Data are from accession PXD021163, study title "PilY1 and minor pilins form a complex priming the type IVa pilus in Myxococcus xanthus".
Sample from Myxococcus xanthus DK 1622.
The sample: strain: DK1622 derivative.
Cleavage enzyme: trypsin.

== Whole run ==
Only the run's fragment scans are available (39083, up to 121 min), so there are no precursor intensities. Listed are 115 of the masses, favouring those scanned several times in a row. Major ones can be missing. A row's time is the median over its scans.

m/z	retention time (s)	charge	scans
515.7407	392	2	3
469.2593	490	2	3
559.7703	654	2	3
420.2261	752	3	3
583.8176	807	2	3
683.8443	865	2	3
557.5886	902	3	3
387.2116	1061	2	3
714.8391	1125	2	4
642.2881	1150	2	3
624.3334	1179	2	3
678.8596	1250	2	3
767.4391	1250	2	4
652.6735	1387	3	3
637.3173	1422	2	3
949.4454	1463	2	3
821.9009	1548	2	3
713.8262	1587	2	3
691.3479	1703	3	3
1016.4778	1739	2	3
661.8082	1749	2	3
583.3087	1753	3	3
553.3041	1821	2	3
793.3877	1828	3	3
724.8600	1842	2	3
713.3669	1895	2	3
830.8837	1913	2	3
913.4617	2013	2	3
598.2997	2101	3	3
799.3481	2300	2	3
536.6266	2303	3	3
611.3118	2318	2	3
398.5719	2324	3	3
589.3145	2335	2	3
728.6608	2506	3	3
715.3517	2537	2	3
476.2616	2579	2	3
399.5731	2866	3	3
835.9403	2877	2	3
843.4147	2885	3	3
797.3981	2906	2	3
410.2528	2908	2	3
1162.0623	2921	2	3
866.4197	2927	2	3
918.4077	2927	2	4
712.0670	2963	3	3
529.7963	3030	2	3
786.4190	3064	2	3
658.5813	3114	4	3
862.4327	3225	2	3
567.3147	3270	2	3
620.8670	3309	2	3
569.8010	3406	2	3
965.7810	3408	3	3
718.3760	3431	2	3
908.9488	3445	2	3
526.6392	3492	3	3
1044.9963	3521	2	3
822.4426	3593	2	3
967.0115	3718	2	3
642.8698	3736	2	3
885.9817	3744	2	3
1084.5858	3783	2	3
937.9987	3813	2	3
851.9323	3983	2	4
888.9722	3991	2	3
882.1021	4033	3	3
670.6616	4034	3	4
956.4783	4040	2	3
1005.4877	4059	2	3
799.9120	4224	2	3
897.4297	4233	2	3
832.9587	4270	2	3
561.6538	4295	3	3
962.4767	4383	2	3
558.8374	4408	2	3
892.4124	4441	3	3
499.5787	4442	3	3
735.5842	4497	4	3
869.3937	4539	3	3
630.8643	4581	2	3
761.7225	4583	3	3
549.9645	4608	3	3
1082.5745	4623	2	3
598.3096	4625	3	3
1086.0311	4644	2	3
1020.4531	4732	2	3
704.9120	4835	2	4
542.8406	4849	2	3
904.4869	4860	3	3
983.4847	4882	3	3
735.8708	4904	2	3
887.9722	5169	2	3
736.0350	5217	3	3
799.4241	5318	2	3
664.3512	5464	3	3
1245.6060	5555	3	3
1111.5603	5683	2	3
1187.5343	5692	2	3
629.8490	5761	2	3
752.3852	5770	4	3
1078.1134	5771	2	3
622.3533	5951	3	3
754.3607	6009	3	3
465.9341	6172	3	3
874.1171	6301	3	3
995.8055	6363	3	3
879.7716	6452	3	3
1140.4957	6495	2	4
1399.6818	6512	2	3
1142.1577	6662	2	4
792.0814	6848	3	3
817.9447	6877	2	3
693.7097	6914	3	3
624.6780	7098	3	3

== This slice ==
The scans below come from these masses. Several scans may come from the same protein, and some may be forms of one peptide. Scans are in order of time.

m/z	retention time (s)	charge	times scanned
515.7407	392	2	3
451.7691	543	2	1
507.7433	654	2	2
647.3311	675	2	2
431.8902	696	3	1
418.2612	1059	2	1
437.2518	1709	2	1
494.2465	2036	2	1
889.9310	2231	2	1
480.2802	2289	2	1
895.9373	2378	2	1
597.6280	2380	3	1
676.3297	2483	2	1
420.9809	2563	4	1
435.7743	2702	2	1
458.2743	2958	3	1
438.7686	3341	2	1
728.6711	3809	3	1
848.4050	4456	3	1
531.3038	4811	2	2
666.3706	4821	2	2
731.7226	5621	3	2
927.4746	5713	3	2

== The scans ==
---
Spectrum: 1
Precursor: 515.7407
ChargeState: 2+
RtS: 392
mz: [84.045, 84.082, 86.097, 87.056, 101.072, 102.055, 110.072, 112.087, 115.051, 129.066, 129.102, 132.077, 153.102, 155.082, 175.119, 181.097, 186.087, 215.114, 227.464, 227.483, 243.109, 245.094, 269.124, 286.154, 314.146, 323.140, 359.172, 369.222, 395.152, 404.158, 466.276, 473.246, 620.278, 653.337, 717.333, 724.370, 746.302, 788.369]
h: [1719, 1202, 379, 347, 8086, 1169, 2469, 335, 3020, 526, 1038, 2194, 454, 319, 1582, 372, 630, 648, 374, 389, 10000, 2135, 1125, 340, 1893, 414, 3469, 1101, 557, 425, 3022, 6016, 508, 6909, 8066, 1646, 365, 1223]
Sequence: GGQAPM[Oxidation]PSNR
Reliability: very high
Other possibilities: none
From: Small ribosomal subunit protein uS3 (rpsC, Q1D769)
Assignments:
mz,ion
84.045,imm Q-NH3
87.056,a2+
101.072,imm Q
112.087,imm R-NH3
115.051,b2+
175.119,y1+
186.087,int. GQ
215.114,a3+
243.109,b3+
245.094,int. PM[Oxidation]
286.154,a4+
314.146,b4+
359.172,y6++
473.246,y4+
620.278,y5+
653.337,y6-CH4SO+
717.333,y6+
724.370,y7-CH4SO+
788.369,y7+

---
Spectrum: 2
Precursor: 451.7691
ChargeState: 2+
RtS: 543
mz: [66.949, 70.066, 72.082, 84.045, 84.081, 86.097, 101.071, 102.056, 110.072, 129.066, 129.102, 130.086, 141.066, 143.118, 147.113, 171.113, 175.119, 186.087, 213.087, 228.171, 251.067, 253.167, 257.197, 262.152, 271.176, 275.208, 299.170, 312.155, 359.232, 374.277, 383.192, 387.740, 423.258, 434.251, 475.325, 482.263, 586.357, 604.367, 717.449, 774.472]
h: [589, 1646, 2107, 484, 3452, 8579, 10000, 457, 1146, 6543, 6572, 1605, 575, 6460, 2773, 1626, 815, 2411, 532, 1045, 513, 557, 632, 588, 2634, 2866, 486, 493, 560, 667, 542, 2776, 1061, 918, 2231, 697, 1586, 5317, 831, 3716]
Sequence: GAGIETVKK
Reliability: very high
Other possibilities: none
From: Small ribosomal subunit protein uS3 (rpsC, Q1D769)
Assignments:
mz,ion
72.082,imm V
84.045,imm E-H2O
84.081,imm K-NH3
86.097,imm L/I
101.071,a2+
102.056,imm E
129.066,b2+
129.102,y1-H2O+
130.086,y1-NH3+
143.118,int. GI-CO
147.113,y1+
171.113,int. GI
186.087,b3+
228.171,int. VK
257.197,y2-H2O+
271.176,a4+
275.208,y2+
299.170,b4+
359.232,y6++
374.277,y3+
387.740,y7++
423.258,y8++
475.325,y4+
586.357,y5-H2O+
604.367,y5+
717.449,y6+
774.472,y7+

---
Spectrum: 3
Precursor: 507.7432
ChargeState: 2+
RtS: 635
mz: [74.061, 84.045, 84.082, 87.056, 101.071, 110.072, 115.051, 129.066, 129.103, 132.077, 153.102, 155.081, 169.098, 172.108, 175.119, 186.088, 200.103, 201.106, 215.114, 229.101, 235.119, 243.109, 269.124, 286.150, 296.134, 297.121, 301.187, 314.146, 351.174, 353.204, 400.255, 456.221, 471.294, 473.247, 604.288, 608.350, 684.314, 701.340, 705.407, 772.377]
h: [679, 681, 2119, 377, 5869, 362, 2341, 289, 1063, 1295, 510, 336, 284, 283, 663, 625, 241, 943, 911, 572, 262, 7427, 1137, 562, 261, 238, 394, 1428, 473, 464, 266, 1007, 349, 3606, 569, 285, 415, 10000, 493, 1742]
Compared with scan 1, this peptide measures about 15.99 Da lighter. Recurring here: that scan's b2+, b3+, b4+, y1+ and y4+. Moved by the same mass, divided by the ion's charge: scan 1's y5+ to 604.288, y6+ to 701.340, y6++ to 351.174, y7+ to 772.377.
Sequence: GGQAPMPSNR
Reliability: very high
Other possibilities: none
From: Small ribosomal subunit protein uS3 (rpsC, Q1D769)
Assignments:
mz,ion
84.045,imm Q-NH3
87.056,a2+
101.071,imm Q
115.051,b2+
169.098,int. AP
172.108,int. QA-CO
175.119,y1+
186.088,int. GQ
200.103,int. QA
201.106,int. PM-CO
215.114,a3+
229.101,int. PM
243.109,b3+
286.150,a4+
296.134,b4-H2O+
297.121,b4-NH3+
314.146,b4+
351.174,y6++
456.221,y4-NH3+
473.247,y4+
604.288,y5+
684.314,y6-NH3+
701.340,y6+
772.377,y7+
Probable second peptide in the scan: KGPDATSGTPHAVGPK/3 at m/z 507.27, with y3+ 301.187, y4+ 400.255, y5+ 471.294, y6+ 608.350, y7+ 705.407

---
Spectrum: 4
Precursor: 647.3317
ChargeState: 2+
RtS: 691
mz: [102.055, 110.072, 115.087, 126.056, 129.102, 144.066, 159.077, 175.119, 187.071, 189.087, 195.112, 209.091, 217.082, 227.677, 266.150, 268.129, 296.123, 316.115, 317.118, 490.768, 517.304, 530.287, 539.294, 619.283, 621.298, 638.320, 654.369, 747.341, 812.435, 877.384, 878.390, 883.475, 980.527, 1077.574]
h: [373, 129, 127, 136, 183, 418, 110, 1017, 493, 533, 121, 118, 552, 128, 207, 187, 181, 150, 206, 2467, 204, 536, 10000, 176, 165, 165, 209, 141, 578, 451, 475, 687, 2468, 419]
Sequence: DTPPAGTHATAVR
Reliability: very high
Other possibilities: none
From: Pyridine nucleotide-disulphide oxidoreductase (MXAN_3962, Q1D5D1)
Assignments:
mz,ion
110.072,imm H
159.077,int. GT
175.119,y1+
189.087,a2+
195.112,int. PP
217.082,b2+
266.150,int. PPA
296.123,b3-H2O+
490.768,y10++
517.304,y5+
530.287,y11-H2O++
539.294,y11++
638.320,prec-H2O++
654.369,y6+
812.435,y8+
883.475,y9+
980.527,y10+
1077.574,y11+

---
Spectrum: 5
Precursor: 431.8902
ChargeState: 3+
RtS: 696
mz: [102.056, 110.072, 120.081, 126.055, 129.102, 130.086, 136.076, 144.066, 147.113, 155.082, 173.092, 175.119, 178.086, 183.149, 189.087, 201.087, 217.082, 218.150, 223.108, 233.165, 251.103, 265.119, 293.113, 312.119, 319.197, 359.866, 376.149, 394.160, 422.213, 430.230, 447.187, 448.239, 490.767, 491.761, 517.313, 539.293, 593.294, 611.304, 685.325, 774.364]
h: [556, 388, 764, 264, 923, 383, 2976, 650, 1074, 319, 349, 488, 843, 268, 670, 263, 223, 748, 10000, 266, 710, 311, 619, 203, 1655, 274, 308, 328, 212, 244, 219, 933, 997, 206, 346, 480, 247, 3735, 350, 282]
The same neutral mass as scan 4, at another charge and at about the same time. Shared peaks include scan 4's b2+, y1+, y5+, y10++ and y11++.
Sequence: DTPPAGTHATAVR
Reliability: high
Other possibilities: none
From: Pyridine nucleotide-disulphide oxidoreductase (MXAN_3962, Q1D5D1)
Assignments:
mz,ion
110.072,imm H
175.119,y1+
189.087,a2+
217.082,b2+
359.866,y11+++
490.767,y10++
517.313,y5+
539.293,y11++
Probable second peptide in the scan: SYYETAK/2 at m/z 431.20, with y1+ 147.113, y2+ 218.150, b2+ 251.103, y3+ 319.197, y4+ 448.239, y5+ 611.304, y6+ 774.364

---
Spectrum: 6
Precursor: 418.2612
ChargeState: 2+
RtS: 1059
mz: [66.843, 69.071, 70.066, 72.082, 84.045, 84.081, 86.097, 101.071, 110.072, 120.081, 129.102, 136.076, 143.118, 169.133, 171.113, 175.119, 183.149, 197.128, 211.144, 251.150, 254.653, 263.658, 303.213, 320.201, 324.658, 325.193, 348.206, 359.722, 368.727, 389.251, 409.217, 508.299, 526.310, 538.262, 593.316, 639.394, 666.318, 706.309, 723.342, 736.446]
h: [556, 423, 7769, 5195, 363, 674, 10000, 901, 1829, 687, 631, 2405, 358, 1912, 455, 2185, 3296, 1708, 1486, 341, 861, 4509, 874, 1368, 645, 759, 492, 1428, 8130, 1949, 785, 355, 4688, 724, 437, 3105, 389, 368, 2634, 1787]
Sequence: VPLHTLR
Reliability: very high
Other possibilities: none
From: Small ribosomal subunit protein uS3 (rpsC, Q1D769)
Assignments:
mz,ion
70.066,imm P
72.082,imm V
86.097,imm L/I
110.072,imm H
169.133,a2+
175.119,y1+
183.149,int. PL-CO
197.128,b2+
211.144,int. PL
251.150,int. LH
254.653,y4-H2O++
263.658,y4++
320.201,y5++
359.722,y6-H2O++
368.727,y6++
389.251,y3+
508.299,y4-H2O+
526.310,y4+
639.394,y5+
736.446,y6+
Probable second peptide in the scan: IGQEFSR/2 at m/z 418.72, with b2+ 171.113, y3+ 409.217, y4+ 538.262, y5+ 666.318, y6+ 723.342

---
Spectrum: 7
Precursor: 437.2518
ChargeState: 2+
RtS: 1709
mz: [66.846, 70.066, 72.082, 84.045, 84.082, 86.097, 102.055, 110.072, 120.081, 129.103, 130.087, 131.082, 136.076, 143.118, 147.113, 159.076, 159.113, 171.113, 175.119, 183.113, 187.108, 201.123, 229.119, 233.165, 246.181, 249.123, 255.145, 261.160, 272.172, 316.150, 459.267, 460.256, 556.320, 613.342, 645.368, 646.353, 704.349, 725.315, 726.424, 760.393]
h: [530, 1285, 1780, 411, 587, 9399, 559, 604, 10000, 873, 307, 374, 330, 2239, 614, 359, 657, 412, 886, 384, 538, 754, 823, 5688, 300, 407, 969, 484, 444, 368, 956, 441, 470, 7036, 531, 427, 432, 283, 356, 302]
Sequence: FIGGVQPR
Reliability: very high
Other possibilities: none
From: Acetyltransferase, GNAT family (MXAN_3439, Q1D6T7)
Assignments:
mz,ion
70.066,imm P
72.082,imm V
84.045,imm Q-NH3
86.097,imm L/I
120.081,imm F
143.118,int. IG-CO
171.113,int. IG
175.119,y1+
233.165,a2+
255.145,y2-NH3+
261.160,b2+
272.172,y2+
556.320,y5+
613.342,y6+
726.424,y7+

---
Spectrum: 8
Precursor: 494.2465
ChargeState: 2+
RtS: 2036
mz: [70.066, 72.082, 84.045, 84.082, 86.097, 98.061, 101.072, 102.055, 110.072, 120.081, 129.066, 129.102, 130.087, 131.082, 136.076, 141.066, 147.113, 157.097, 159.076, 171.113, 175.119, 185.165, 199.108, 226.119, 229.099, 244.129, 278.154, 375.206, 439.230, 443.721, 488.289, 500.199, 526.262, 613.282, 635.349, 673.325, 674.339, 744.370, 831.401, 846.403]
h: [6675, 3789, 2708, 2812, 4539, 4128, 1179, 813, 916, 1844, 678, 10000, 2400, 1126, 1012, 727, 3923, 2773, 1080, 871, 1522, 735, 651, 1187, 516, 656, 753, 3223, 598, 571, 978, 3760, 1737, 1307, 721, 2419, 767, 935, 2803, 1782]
Sequence: GVSAFSYTR
Reliability: very high
Other possibilities: none
From: Pyridine nucleotide-disulphide oxidoreductase (MXAN_3962, Q1D5D1)
Assignments:
mz,ion
72.082,imm V
120.081,imm F
129.102,a2+
136.076,imm Y
157.097,b2+
175.119,y1+
226.119,b3-H2O+
244.129,b3+
439.230,y3+
526.262,y4+
673.325,y5+
744.370,y6+
831.401,y7+

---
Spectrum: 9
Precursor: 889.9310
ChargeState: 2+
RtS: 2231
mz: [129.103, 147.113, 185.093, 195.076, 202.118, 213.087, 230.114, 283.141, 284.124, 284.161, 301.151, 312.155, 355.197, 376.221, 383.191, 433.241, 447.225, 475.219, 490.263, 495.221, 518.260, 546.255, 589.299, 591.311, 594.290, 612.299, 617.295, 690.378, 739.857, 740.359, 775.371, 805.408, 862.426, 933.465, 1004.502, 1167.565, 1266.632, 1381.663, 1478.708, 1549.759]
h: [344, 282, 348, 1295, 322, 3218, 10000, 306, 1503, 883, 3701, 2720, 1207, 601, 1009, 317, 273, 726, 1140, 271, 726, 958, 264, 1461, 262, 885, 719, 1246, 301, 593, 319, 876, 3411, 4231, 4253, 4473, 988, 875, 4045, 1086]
Sequence: TQAPDVYAAGDVTGGGTAK
Reliability: very high
Other possibilities: none
From: Pyridine nucleotide-disulphide oxidoreductase (MXAN_3962, Q1D5D1)
Assignments:
mz,ion
129.103,y1-H2O+
147.113,y1+
202.118,a2+
213.087,b2-NH3+
230.114,b2+
283.141,b3-H2O+
284.124,b3-NH3+
301.151,b3+
312.155,int. PDV
376.221,y4+
383.191,int. APDV
433.241,y5+
475.219,int. PDVY
490.263,y6+
495.221,b5-H2O+
546.255,int. PDVYA
591.311,y7+
594.290,b6-H2O+
612.299,b6+
617.295,int. PDVYAA
690.378,y8+
739.857,y16++
775.371,b7+
805.408,y9+
862.426,y10+
933.465,y11+
1004.502,y12+
1167.565,y13+
1266.632,y14+
1381.663,y15+
1478.708,y16+
1549.759,y17+

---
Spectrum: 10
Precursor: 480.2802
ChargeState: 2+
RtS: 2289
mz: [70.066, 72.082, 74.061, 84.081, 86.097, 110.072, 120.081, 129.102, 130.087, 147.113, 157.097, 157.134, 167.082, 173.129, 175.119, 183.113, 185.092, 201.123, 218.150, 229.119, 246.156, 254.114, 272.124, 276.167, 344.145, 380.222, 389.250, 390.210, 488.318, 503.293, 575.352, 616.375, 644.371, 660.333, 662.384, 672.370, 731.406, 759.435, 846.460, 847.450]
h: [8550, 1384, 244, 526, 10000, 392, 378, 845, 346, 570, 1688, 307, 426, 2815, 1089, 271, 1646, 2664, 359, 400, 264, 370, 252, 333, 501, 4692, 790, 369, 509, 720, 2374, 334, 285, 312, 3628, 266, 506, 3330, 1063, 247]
Sequence: ISPSSVLTR
Reliability: very high
Other possibilities: none
From: Pyridine nucleotide-disulphide oxidoreductase (MXAN_3962, Q1D5D1)
Assignments:
mz,ion
70.066,imm P
72.082,imm V
74.061,imm T
86.097,imm L/I
157.097,int. SP-CO
167.082,int. SP-H2O
173.129,a2+
175.119,y1+
183.113,b2-H2O+
185.092,int. SP
201.123,b2+
254.114,int. SPS-H2O
272.124,int. SPS
276.167,y2+
380.222,y7++
389.250,y3+
488.318,y4+
575.352,y5+
644.371,y6-H2O+
662.384,y6+
759.435,y7+
846.460,y8+

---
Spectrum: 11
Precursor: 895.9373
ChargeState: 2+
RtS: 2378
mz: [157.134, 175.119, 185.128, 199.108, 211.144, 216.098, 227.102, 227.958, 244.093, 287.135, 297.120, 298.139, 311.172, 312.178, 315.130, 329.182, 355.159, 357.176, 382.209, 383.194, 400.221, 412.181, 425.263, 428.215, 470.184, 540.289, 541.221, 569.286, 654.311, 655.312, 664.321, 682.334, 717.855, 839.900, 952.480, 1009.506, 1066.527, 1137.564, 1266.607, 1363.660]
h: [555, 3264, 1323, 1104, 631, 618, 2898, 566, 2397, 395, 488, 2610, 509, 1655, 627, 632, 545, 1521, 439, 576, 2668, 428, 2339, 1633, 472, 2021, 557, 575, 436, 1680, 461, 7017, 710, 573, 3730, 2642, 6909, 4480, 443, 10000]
Sequence: LAN[Deamidated]GAPEAGGPSLDDIHR
Reliability: high
Other possibilities: none
From: Pyridine nucleotide-disulphide oxidoreductase (MXAN_3962, Q1D5D1)
Assignments:
mz,ion
157.134,a2+
175.119,y1+
185.128,b2+
199.108,int. PE-CO
227.102,int. PE
244.093,int. AN[Deamidated]G
298.139,int. APE
312.178,y2+
315.130,int. AN[Deamidated]GA
329.182,a4+
355.159,int. GAPE
357.176,b4+
400.221,a5+
412.181,int. PEAGG
425.263,y3+
428.215,b5+
540.289,y4+
569.286,y11++
654.311,b7+
655.312,y5+
682.334,y13++
717.855,y14++
952.480,y8+
1009.506,y9+
1066.527,y10+
1137.564,y11+
1266.607,y12+
1363.660,y13+

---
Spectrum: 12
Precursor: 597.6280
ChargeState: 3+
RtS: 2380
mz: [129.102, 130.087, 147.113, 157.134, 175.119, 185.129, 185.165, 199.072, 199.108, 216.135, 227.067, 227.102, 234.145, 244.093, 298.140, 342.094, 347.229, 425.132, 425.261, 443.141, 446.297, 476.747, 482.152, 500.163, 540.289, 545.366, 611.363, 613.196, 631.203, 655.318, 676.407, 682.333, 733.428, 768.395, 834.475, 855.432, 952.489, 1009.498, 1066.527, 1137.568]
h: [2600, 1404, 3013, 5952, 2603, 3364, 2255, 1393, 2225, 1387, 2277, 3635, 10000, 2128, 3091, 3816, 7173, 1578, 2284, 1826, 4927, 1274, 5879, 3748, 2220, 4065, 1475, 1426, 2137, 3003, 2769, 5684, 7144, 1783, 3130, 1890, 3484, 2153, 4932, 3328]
Same neutral mass as scan 11, at another charge and at about the same time. The peaks in common include scan 11's y3+, y4+, y5+, y8+, y9+, y10+, y11+ and y13++.
Sequence: LAN[Deamidated]GAPEAGGPSLDDIHR
Reliability: high
Other possibilities: none
From: Pyridine nucleotide-disulphide oxidoreductase (MXAN_3962, Q1D5D1)
Assignments:
mz,ion
157.134,a2+
175.119,y1+
185.129,b2+
244.093,int. AN[Deamidated]G
298.140,int. APE
425.261,y3+
476.747,y8++
540.289,y4+
655.318,y5+
682.333,y13++
768.395,y6+
855.432,y7+
952.489,y8+
1009.498,y9+
1066.527,y10+
1137.568,y11+

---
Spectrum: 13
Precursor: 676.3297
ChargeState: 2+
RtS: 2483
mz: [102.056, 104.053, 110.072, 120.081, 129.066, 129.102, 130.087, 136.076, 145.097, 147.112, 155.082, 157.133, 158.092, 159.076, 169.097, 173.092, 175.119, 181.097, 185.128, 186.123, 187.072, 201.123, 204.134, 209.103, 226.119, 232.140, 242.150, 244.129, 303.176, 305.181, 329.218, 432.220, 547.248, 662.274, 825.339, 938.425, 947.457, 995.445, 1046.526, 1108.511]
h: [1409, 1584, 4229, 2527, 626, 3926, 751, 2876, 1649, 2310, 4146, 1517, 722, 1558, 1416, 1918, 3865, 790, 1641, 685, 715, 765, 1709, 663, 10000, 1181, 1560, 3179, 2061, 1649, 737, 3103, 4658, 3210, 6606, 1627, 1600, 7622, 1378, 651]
Sequence: ATALGLYDDEAGR
Reliability: very high
Other possibilities: none
From: Pyridine nucleotide-disulphide oxidoreductase (MXAN_3962, Q1D5D1)
Assignments:
mz,ion
102.056,imm E
129.066,int. AG
136.076,imm Y
145.097,a2+
155.082,b2-H2O+
157.133,int. AL-CO
158.092,y1-NH3+
173.092,b2+
175.119,y1+
185.128,int. AL
226.119,b3-H2O+
232.140,y2+
242.150,int. ALG
244.129,b3+
303.176,y3+
432.220,y4+
547.248,y5+
662.274,y6+
825.339,y7+
938.425,y8+
995.445,y9+

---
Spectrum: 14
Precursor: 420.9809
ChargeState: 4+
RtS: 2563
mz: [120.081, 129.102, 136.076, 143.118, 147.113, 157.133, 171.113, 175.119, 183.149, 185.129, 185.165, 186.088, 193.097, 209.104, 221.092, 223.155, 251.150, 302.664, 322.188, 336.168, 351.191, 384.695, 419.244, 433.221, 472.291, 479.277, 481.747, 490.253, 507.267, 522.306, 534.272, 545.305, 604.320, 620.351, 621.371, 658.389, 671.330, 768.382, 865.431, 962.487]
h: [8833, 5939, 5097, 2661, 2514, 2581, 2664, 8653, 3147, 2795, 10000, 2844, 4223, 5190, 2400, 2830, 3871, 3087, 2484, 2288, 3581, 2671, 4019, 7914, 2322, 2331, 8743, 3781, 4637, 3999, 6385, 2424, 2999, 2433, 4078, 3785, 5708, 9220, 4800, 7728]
Sequence: VLGQAHLPPPHDMLR
Reliability: very high
Other possibilities: none
From: Acetyltransferase, GNAT family (MXAN_3439, Q1D6T7)
Assignments:
mz,ion
143.118,int. LG-CO
171.113,int. LG
175.119,y1+
185.165,a2+
186.088,int. GQ
209.104,int. AH
223.155,int. HL-CO
251.150,int. HL
322.188,int. AHL
336.168,y5++
384.695,y6++
419.244,y3+
433.221,y7++
481.747,y8++
490.253,y13+++
534.272,y4+
671.330,y5+
768.382,y6+
865.431,y7+
962.487,y8+

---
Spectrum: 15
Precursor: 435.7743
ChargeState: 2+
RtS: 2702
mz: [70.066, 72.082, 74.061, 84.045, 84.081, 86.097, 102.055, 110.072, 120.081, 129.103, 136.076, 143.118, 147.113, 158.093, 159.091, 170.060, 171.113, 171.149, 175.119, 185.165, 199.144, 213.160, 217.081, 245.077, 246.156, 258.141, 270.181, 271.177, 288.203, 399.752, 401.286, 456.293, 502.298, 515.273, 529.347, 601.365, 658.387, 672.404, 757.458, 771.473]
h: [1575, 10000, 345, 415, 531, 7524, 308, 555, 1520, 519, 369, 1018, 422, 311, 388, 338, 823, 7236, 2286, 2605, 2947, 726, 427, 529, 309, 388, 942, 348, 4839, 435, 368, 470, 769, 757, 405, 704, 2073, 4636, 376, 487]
Sequence: VVAVVDLR
Reliability: very high
Other possibilities: none
From: Pyridine nucleotide-disulphide oxidoreductase (MXAN_3962, Q1D5D1)
Assignments:
mz,ion
72.082,imm V
86.097,imm L/I
143.118,int. VA-CO
158.093,y1-NH3+
171.113,int. VA
171.149,a2+
175.119,y1+
199.144,b2+
270.181,b3+
271.177,y2-NH3+
288.203,y2+
502.298,y4+
601.365,y5+
672.404,y6+
771.473,y7+

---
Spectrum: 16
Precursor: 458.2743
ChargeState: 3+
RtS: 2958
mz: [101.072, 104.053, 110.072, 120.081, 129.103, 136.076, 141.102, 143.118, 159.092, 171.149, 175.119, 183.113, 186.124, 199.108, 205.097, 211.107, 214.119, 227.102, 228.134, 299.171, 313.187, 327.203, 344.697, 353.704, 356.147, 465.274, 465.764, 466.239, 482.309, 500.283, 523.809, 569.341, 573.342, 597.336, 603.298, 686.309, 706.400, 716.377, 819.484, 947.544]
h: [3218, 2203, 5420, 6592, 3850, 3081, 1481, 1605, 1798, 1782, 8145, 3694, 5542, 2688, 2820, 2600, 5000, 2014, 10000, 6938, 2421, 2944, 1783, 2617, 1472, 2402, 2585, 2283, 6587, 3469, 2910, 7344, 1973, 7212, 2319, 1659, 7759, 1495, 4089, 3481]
Sequence: INVVQIHSPPLR
Reliability: very high
Other possibilities: none
From: Sigma-54 dependent DNA-binding reponse regulator CrdA (crdA, Q1D217)
Assignments:
mz,ion
101.072,imm Q
110.072,imm H
175.119,y1+
186.124,int. NV-CO
211.107,b2-NH3+
214.119,int. NV
228.134,b2+
313.187,int. NVV
327.203,b3+
344.697,y6-H2O++
353.704,y6++
465.764,y8-NH3++
466.239,int. QIHS
482.309,y4+
523.809,y9++
569.341,y5+
573.342,y10++
706.400,y6+
819.484,y7+
947.544,y8+

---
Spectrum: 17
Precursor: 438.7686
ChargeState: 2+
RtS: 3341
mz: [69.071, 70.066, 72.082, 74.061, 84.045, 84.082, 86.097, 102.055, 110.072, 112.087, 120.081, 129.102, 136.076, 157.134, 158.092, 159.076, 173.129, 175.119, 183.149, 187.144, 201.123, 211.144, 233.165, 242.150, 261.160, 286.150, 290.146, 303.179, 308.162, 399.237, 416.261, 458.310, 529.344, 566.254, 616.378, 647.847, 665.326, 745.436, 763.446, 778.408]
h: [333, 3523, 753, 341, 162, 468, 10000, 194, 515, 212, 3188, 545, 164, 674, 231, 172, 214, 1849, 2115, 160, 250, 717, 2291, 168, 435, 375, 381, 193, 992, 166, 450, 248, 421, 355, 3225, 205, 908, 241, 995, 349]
Sequence: IFSLIQR
Reliability: very high
Other possibilities: none
From: Sigma-54 dependent DNA-binding reponse regulator CrdA (crdA, Q1D217)
Assignments:
mz,ion
84.045,imm Q-NH3
86.097,imm L/I
112.087,imm R-NH3
120.081,imm F
158.092,y1-NH3+
173.129,int. SL-CO
175.119,y1+
201.123,int. SL
233.165,a2+
242.150,int. IQ
261.160,b2+
286.150,y2-NH3+
303.179,y2+
399.237,y3-NH3+
416.261,y3+
529.344,y4+
616.378,y5+
745.436,y6-H2O+
763.446,y6+

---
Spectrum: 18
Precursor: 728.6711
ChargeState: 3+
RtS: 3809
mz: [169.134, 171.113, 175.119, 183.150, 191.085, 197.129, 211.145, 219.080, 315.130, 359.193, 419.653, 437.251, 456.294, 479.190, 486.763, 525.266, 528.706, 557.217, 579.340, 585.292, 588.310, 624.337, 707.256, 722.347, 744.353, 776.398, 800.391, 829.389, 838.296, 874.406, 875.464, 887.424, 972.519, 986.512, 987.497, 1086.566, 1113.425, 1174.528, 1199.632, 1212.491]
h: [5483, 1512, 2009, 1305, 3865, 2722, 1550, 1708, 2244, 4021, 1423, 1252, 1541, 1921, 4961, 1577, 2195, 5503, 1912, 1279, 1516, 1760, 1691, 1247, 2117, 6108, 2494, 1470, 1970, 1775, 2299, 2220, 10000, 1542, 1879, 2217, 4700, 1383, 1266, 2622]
Sequence: GMDHHEMFAGVPVAEQVMAK
Reliability: high
Other possibilities: none
From: Pyridine nucleotide-disulphide oxidoreductase (MXAN_3962, Q1D5D1)
Assignments:
mz,ion
169.134,int. VP-CO
171.113,int. VA
197.129,int. VP
419.653,b7++
486.763,y9++
525.266,int. PVAEQ
528.706,b9++
557.217,b10++
624.337,int. PVAEQV
707.256,b6+
776.398,y7+
838.296,b7+
875.464,y8+
972.519,y9+
1113.425,b10+
1212.491,b11+

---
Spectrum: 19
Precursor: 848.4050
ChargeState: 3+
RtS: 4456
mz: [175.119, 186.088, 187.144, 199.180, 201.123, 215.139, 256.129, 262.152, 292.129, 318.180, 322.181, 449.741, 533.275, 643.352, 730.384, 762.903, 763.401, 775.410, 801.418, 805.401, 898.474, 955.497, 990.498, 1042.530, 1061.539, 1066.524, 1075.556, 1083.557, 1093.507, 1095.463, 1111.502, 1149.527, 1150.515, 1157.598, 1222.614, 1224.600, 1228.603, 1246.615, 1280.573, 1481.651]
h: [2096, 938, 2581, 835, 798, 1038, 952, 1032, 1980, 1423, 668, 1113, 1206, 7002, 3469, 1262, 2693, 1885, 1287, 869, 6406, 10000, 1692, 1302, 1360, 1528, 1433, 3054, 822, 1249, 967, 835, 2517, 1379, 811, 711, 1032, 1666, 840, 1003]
Sequence: FGLYQADTNTWYQGPASPANVSR
Reliability: very high
Other possibilities: none
From: DUF4292 domain-containing protein (MXAN_4668, Q1D3D9)
Assignments:
mz,ion
175.119,y1+
186.088,int. QG
256.129,int. PAS
262.152,y2+
292.129,int. YQ
318.180,b3+
322.181,y6++
449.741,y9++
533.275,y11-H2O++
643.352,y6+
730.384,y7+
801.418,y8+
898.474,y9+
955.497,y10+
1066.524,y11-NH3+
1083.557,y11+
1093.507,b10-H2O+
1111.502,b10+
1228.603,y12-H2O+
1246.615,y12+
1280.573,b11-NH3+

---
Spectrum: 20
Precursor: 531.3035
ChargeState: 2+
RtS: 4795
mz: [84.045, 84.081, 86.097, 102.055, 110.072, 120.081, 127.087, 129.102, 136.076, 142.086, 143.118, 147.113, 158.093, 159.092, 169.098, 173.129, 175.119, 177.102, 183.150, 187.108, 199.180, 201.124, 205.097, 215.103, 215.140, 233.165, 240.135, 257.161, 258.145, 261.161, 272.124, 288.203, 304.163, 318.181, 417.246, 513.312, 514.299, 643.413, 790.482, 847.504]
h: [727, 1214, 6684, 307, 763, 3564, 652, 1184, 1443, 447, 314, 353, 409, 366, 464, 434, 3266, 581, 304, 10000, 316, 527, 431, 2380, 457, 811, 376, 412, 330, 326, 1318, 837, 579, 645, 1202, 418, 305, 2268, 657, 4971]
Sequence: DVGFLLIER
Reliability: very high
Other possibilities: none
From: Pyridine nucleotide-disulphide oxidoreductase (MXAN_3962, Q1D5D1)
Assignments:
mz,ion
84.045,imm E-H2O
86.097,imm L/I
102.055,imm E
120.081,imm F
158.093,y1-NH3+
175.119,y1+
177.102,int. GF-CO
187.108,a2+
205.097,int. GF
215.103,b2+
233.165,int. FL-CO
261.161,int. FL
272.124,b3+
304.163,y2+
318.181,int. GFL
417.246,y3+
643.413,y5+
790.482,y6+
847.504,y7+

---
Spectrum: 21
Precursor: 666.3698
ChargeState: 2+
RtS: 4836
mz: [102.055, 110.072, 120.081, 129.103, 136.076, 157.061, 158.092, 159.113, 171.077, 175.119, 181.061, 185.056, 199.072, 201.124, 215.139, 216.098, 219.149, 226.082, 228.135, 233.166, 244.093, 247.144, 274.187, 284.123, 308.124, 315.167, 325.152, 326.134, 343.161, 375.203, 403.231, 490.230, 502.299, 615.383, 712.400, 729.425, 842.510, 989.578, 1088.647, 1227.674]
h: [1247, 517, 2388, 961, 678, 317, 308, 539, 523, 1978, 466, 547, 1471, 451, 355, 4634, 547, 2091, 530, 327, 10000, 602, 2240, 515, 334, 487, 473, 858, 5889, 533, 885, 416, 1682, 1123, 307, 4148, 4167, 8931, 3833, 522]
Sequence: NEVFLNIVEVR
Reliability: very high
Other possibilities: none
From: Small ribosomal subunit protein uS3 (rpsC, Q1D769)
Assignments:
mz,ion
102.055,imm E
120.081,imm F
158.092,y1-NH3+
175.119,y1+
216.098,a2+
219.149,int. VF-CO
226.082,b2-H2O+
228.135,int. LN
244.093,b2+
247.144,int. VF
274.187,y2+
315.167,a3+
325.152,b3-H2O+
326.134,b3-NH3+
343.161,b3+
375.203,int. FLN
403.231,y3+
490.230,b4+
502.299,y4+
615.383,y5+
712.400,y6-NH3+
729.425,y6+
842.510,y7+
989.578,y8+
1088.647,y9+

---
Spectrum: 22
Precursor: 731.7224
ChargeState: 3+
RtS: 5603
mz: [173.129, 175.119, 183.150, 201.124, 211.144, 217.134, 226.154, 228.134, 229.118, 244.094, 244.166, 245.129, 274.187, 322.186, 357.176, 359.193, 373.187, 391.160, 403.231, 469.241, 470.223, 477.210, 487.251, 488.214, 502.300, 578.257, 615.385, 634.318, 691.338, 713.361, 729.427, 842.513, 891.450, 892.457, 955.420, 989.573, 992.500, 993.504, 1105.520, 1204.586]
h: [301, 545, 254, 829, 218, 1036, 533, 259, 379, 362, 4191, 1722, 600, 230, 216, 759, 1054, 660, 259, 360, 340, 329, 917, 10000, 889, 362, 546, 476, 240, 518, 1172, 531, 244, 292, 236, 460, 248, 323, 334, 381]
Against scan 21, the neutral mass is about 861.42 Da heavier. Recurring here: scan 21's y1+, y2+, y3+, y4+, y5+, y6+, y7+ and y8+. Shifted by that mass: scan 21's b2+ to 1105.520 (b9+ here), b3+ to 1204.586 (b10+ here).
Sequence: DLQQFTKN[Deamidated]EVFLNIVEVR
Reliability: high
Other possibilities: none
From: Small ribosomal subunit protein uS3 (rpsC, Q1D769)
Assignments:
mz,ion
175.119,y1+
201.124,a2+
229.118,b2+
274.187,y2+
357.176,b3+
403.231,y3+
502.300,y4+
615.385,y5+
729.427,y6+
842.513,y7+
989.573,y8+
1105.520,b9+
1204.586,b10+

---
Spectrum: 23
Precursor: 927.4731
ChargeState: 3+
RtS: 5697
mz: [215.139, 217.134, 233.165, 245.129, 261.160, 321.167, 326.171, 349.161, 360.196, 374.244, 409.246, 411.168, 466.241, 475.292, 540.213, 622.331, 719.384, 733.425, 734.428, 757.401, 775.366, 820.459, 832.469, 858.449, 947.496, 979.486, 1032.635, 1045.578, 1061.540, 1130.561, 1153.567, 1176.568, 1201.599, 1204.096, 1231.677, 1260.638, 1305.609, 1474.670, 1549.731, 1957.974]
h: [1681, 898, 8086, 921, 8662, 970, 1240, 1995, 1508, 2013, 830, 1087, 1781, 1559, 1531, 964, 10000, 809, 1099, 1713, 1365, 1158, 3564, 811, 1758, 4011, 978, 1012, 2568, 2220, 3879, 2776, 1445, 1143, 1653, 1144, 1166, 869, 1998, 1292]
Sequence: FLLTPGGHPPTLPFEN[Deamidated]NDLPGVYAGR
Reliability: high
Other possibilities: none
From: Pyridine nucleotide-disulphide oxidoreductase (MXAN_3962, Q1D5D1)
Assignments:
mz,ion
215.139,int. LT
217.134,int. PF-CO
233.165,a2+
245.129,int. PF
261.160,b2+
326.171,int. DLP
349.161,int. PGGH
360.196,y7++
374.244,b3+
409.246,int. PPTL
466.241,y4+
475.292,b4+
622.331,y6+
719.384,y7+
775.366,y14++
832.469,y8+
947.496,y9+
979.486,y18++
1061.540,y10+
1153.567,y22++
1176.568,y11+
1204.096,y23++
1231.677,b12+
1260.638,y24++
1305.609,y12+
1549.731,y14+
1957.974,y18+

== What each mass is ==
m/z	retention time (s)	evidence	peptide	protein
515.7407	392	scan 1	GGQAPM[Oxidation]PSNR	rpsC
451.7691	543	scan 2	GAGIETVKK	rpsC
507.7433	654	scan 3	GGQAPMPSNR	rpsC
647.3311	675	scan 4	DTPPAGTHATAVR	Pyridine nucleotide-disulphide oxidoreductase (Q1D5D1)
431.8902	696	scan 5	DTPPAGTHATAVR	Pyridine nucleotide-disulphide oxidoreductase (Q1D5D1)
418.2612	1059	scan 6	VPLHTLR	rpsC
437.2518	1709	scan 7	FIGGVQPR	Acetyltransferase, GNAT family (Q1D6T7)
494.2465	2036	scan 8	GVSAFSYTR	Pyridine nucleotide-disulphide oxidoreductase (Q1D5D1)
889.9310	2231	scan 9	TQAPDVYAAGDVTGGGTAK	Pyridine nucleotide-disulphide oxidoreductase (Q1D5D1)
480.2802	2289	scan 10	ISPSSVLTR	Pyridine nucleotide-disulphide oxidoreductase (Q1D5D1)
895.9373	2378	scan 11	LAN[Deamidated]GAPEAGGPSLDDIHR	Pyridine nucleotide-disulphide oxidoreductase (Q1D5D1)
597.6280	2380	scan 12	LAN[Deamidated]GAPEAGGPSLDDIHR	Pyridine nucleotide-disulphide oxidoreductase (Q1D5D1)
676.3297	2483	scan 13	ATALGLYDDEAGR	Pyridine nucleotide-disulphide oxidoreductase (Q1D5D1)
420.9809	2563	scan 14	VLGQAHLPPPHDMLR	Acetyltransferase, GNAT family (Q1D6T7)
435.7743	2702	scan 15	VVAVVDLR	Pyridine nucleotide-disulphide oxidoreductase (Q1D5D1)
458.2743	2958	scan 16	INVVQIHSPPLR	crdA
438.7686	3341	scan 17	IFSLIQR	crdA
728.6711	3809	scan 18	GMDHHEMFAGVPVAEQVMAK	Pyridine nucleotide-disulphide oxidoreductase (Q1D5D1)
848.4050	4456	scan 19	FGLYQADTNTWYQGPASPANVSR	DUF4292 domain-containing protein (Q1D3D9)
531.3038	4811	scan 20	DVGFLLIER	Pyridine nucleotide-disulphide oxidoreductase (Q1D5D1)
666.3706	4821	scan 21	NEVFLNIVEVR	rpsC
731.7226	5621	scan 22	DLQQFTKN[Deamidated]EVFLNIVEVR	rpsC
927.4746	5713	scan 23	FLLTPGGHPPTLPFEN[Deamidated]NDLPGVYAGR	Pyridine nucleotide-disulphide oxidoreductase (Q1D5D1)

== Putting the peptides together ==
- Scans 1, 2, 3, 6, 21 and 22: 5 peptides of Small ribosomal subunit protein uS3 (rpsC, Q1D769). These scans cover residues 80-106, 172-178 and 211-220 of its 220 residues.
- Scans 4, 5, 8, 9, 10, 11, 12, 13, 15, 18, 20 and 23: 10 peptides of Pyridine nucleotide-disulphide oxidoreductase (MXAN_3962, Q1D5D1). These scans cover residues 130-149, 198-206, 214-253, 275-300, 339-359, 370-378 and 430-448 of its 466 residues.
- Scans 7 and 14: 2 peptides of Acetyltransferase, GNAT family (MXAN_3439, Q1D6T7). These scans cover residues 49-56 and 161-175 of its 191 residues.
- Scans 16 and 17: 2 peptides of Sigma-54 dependent DNA-binding reponse regulator CrdA (crdA, Q1D217). These scans cover residues 149-155 and 300-311 of its 498 residues.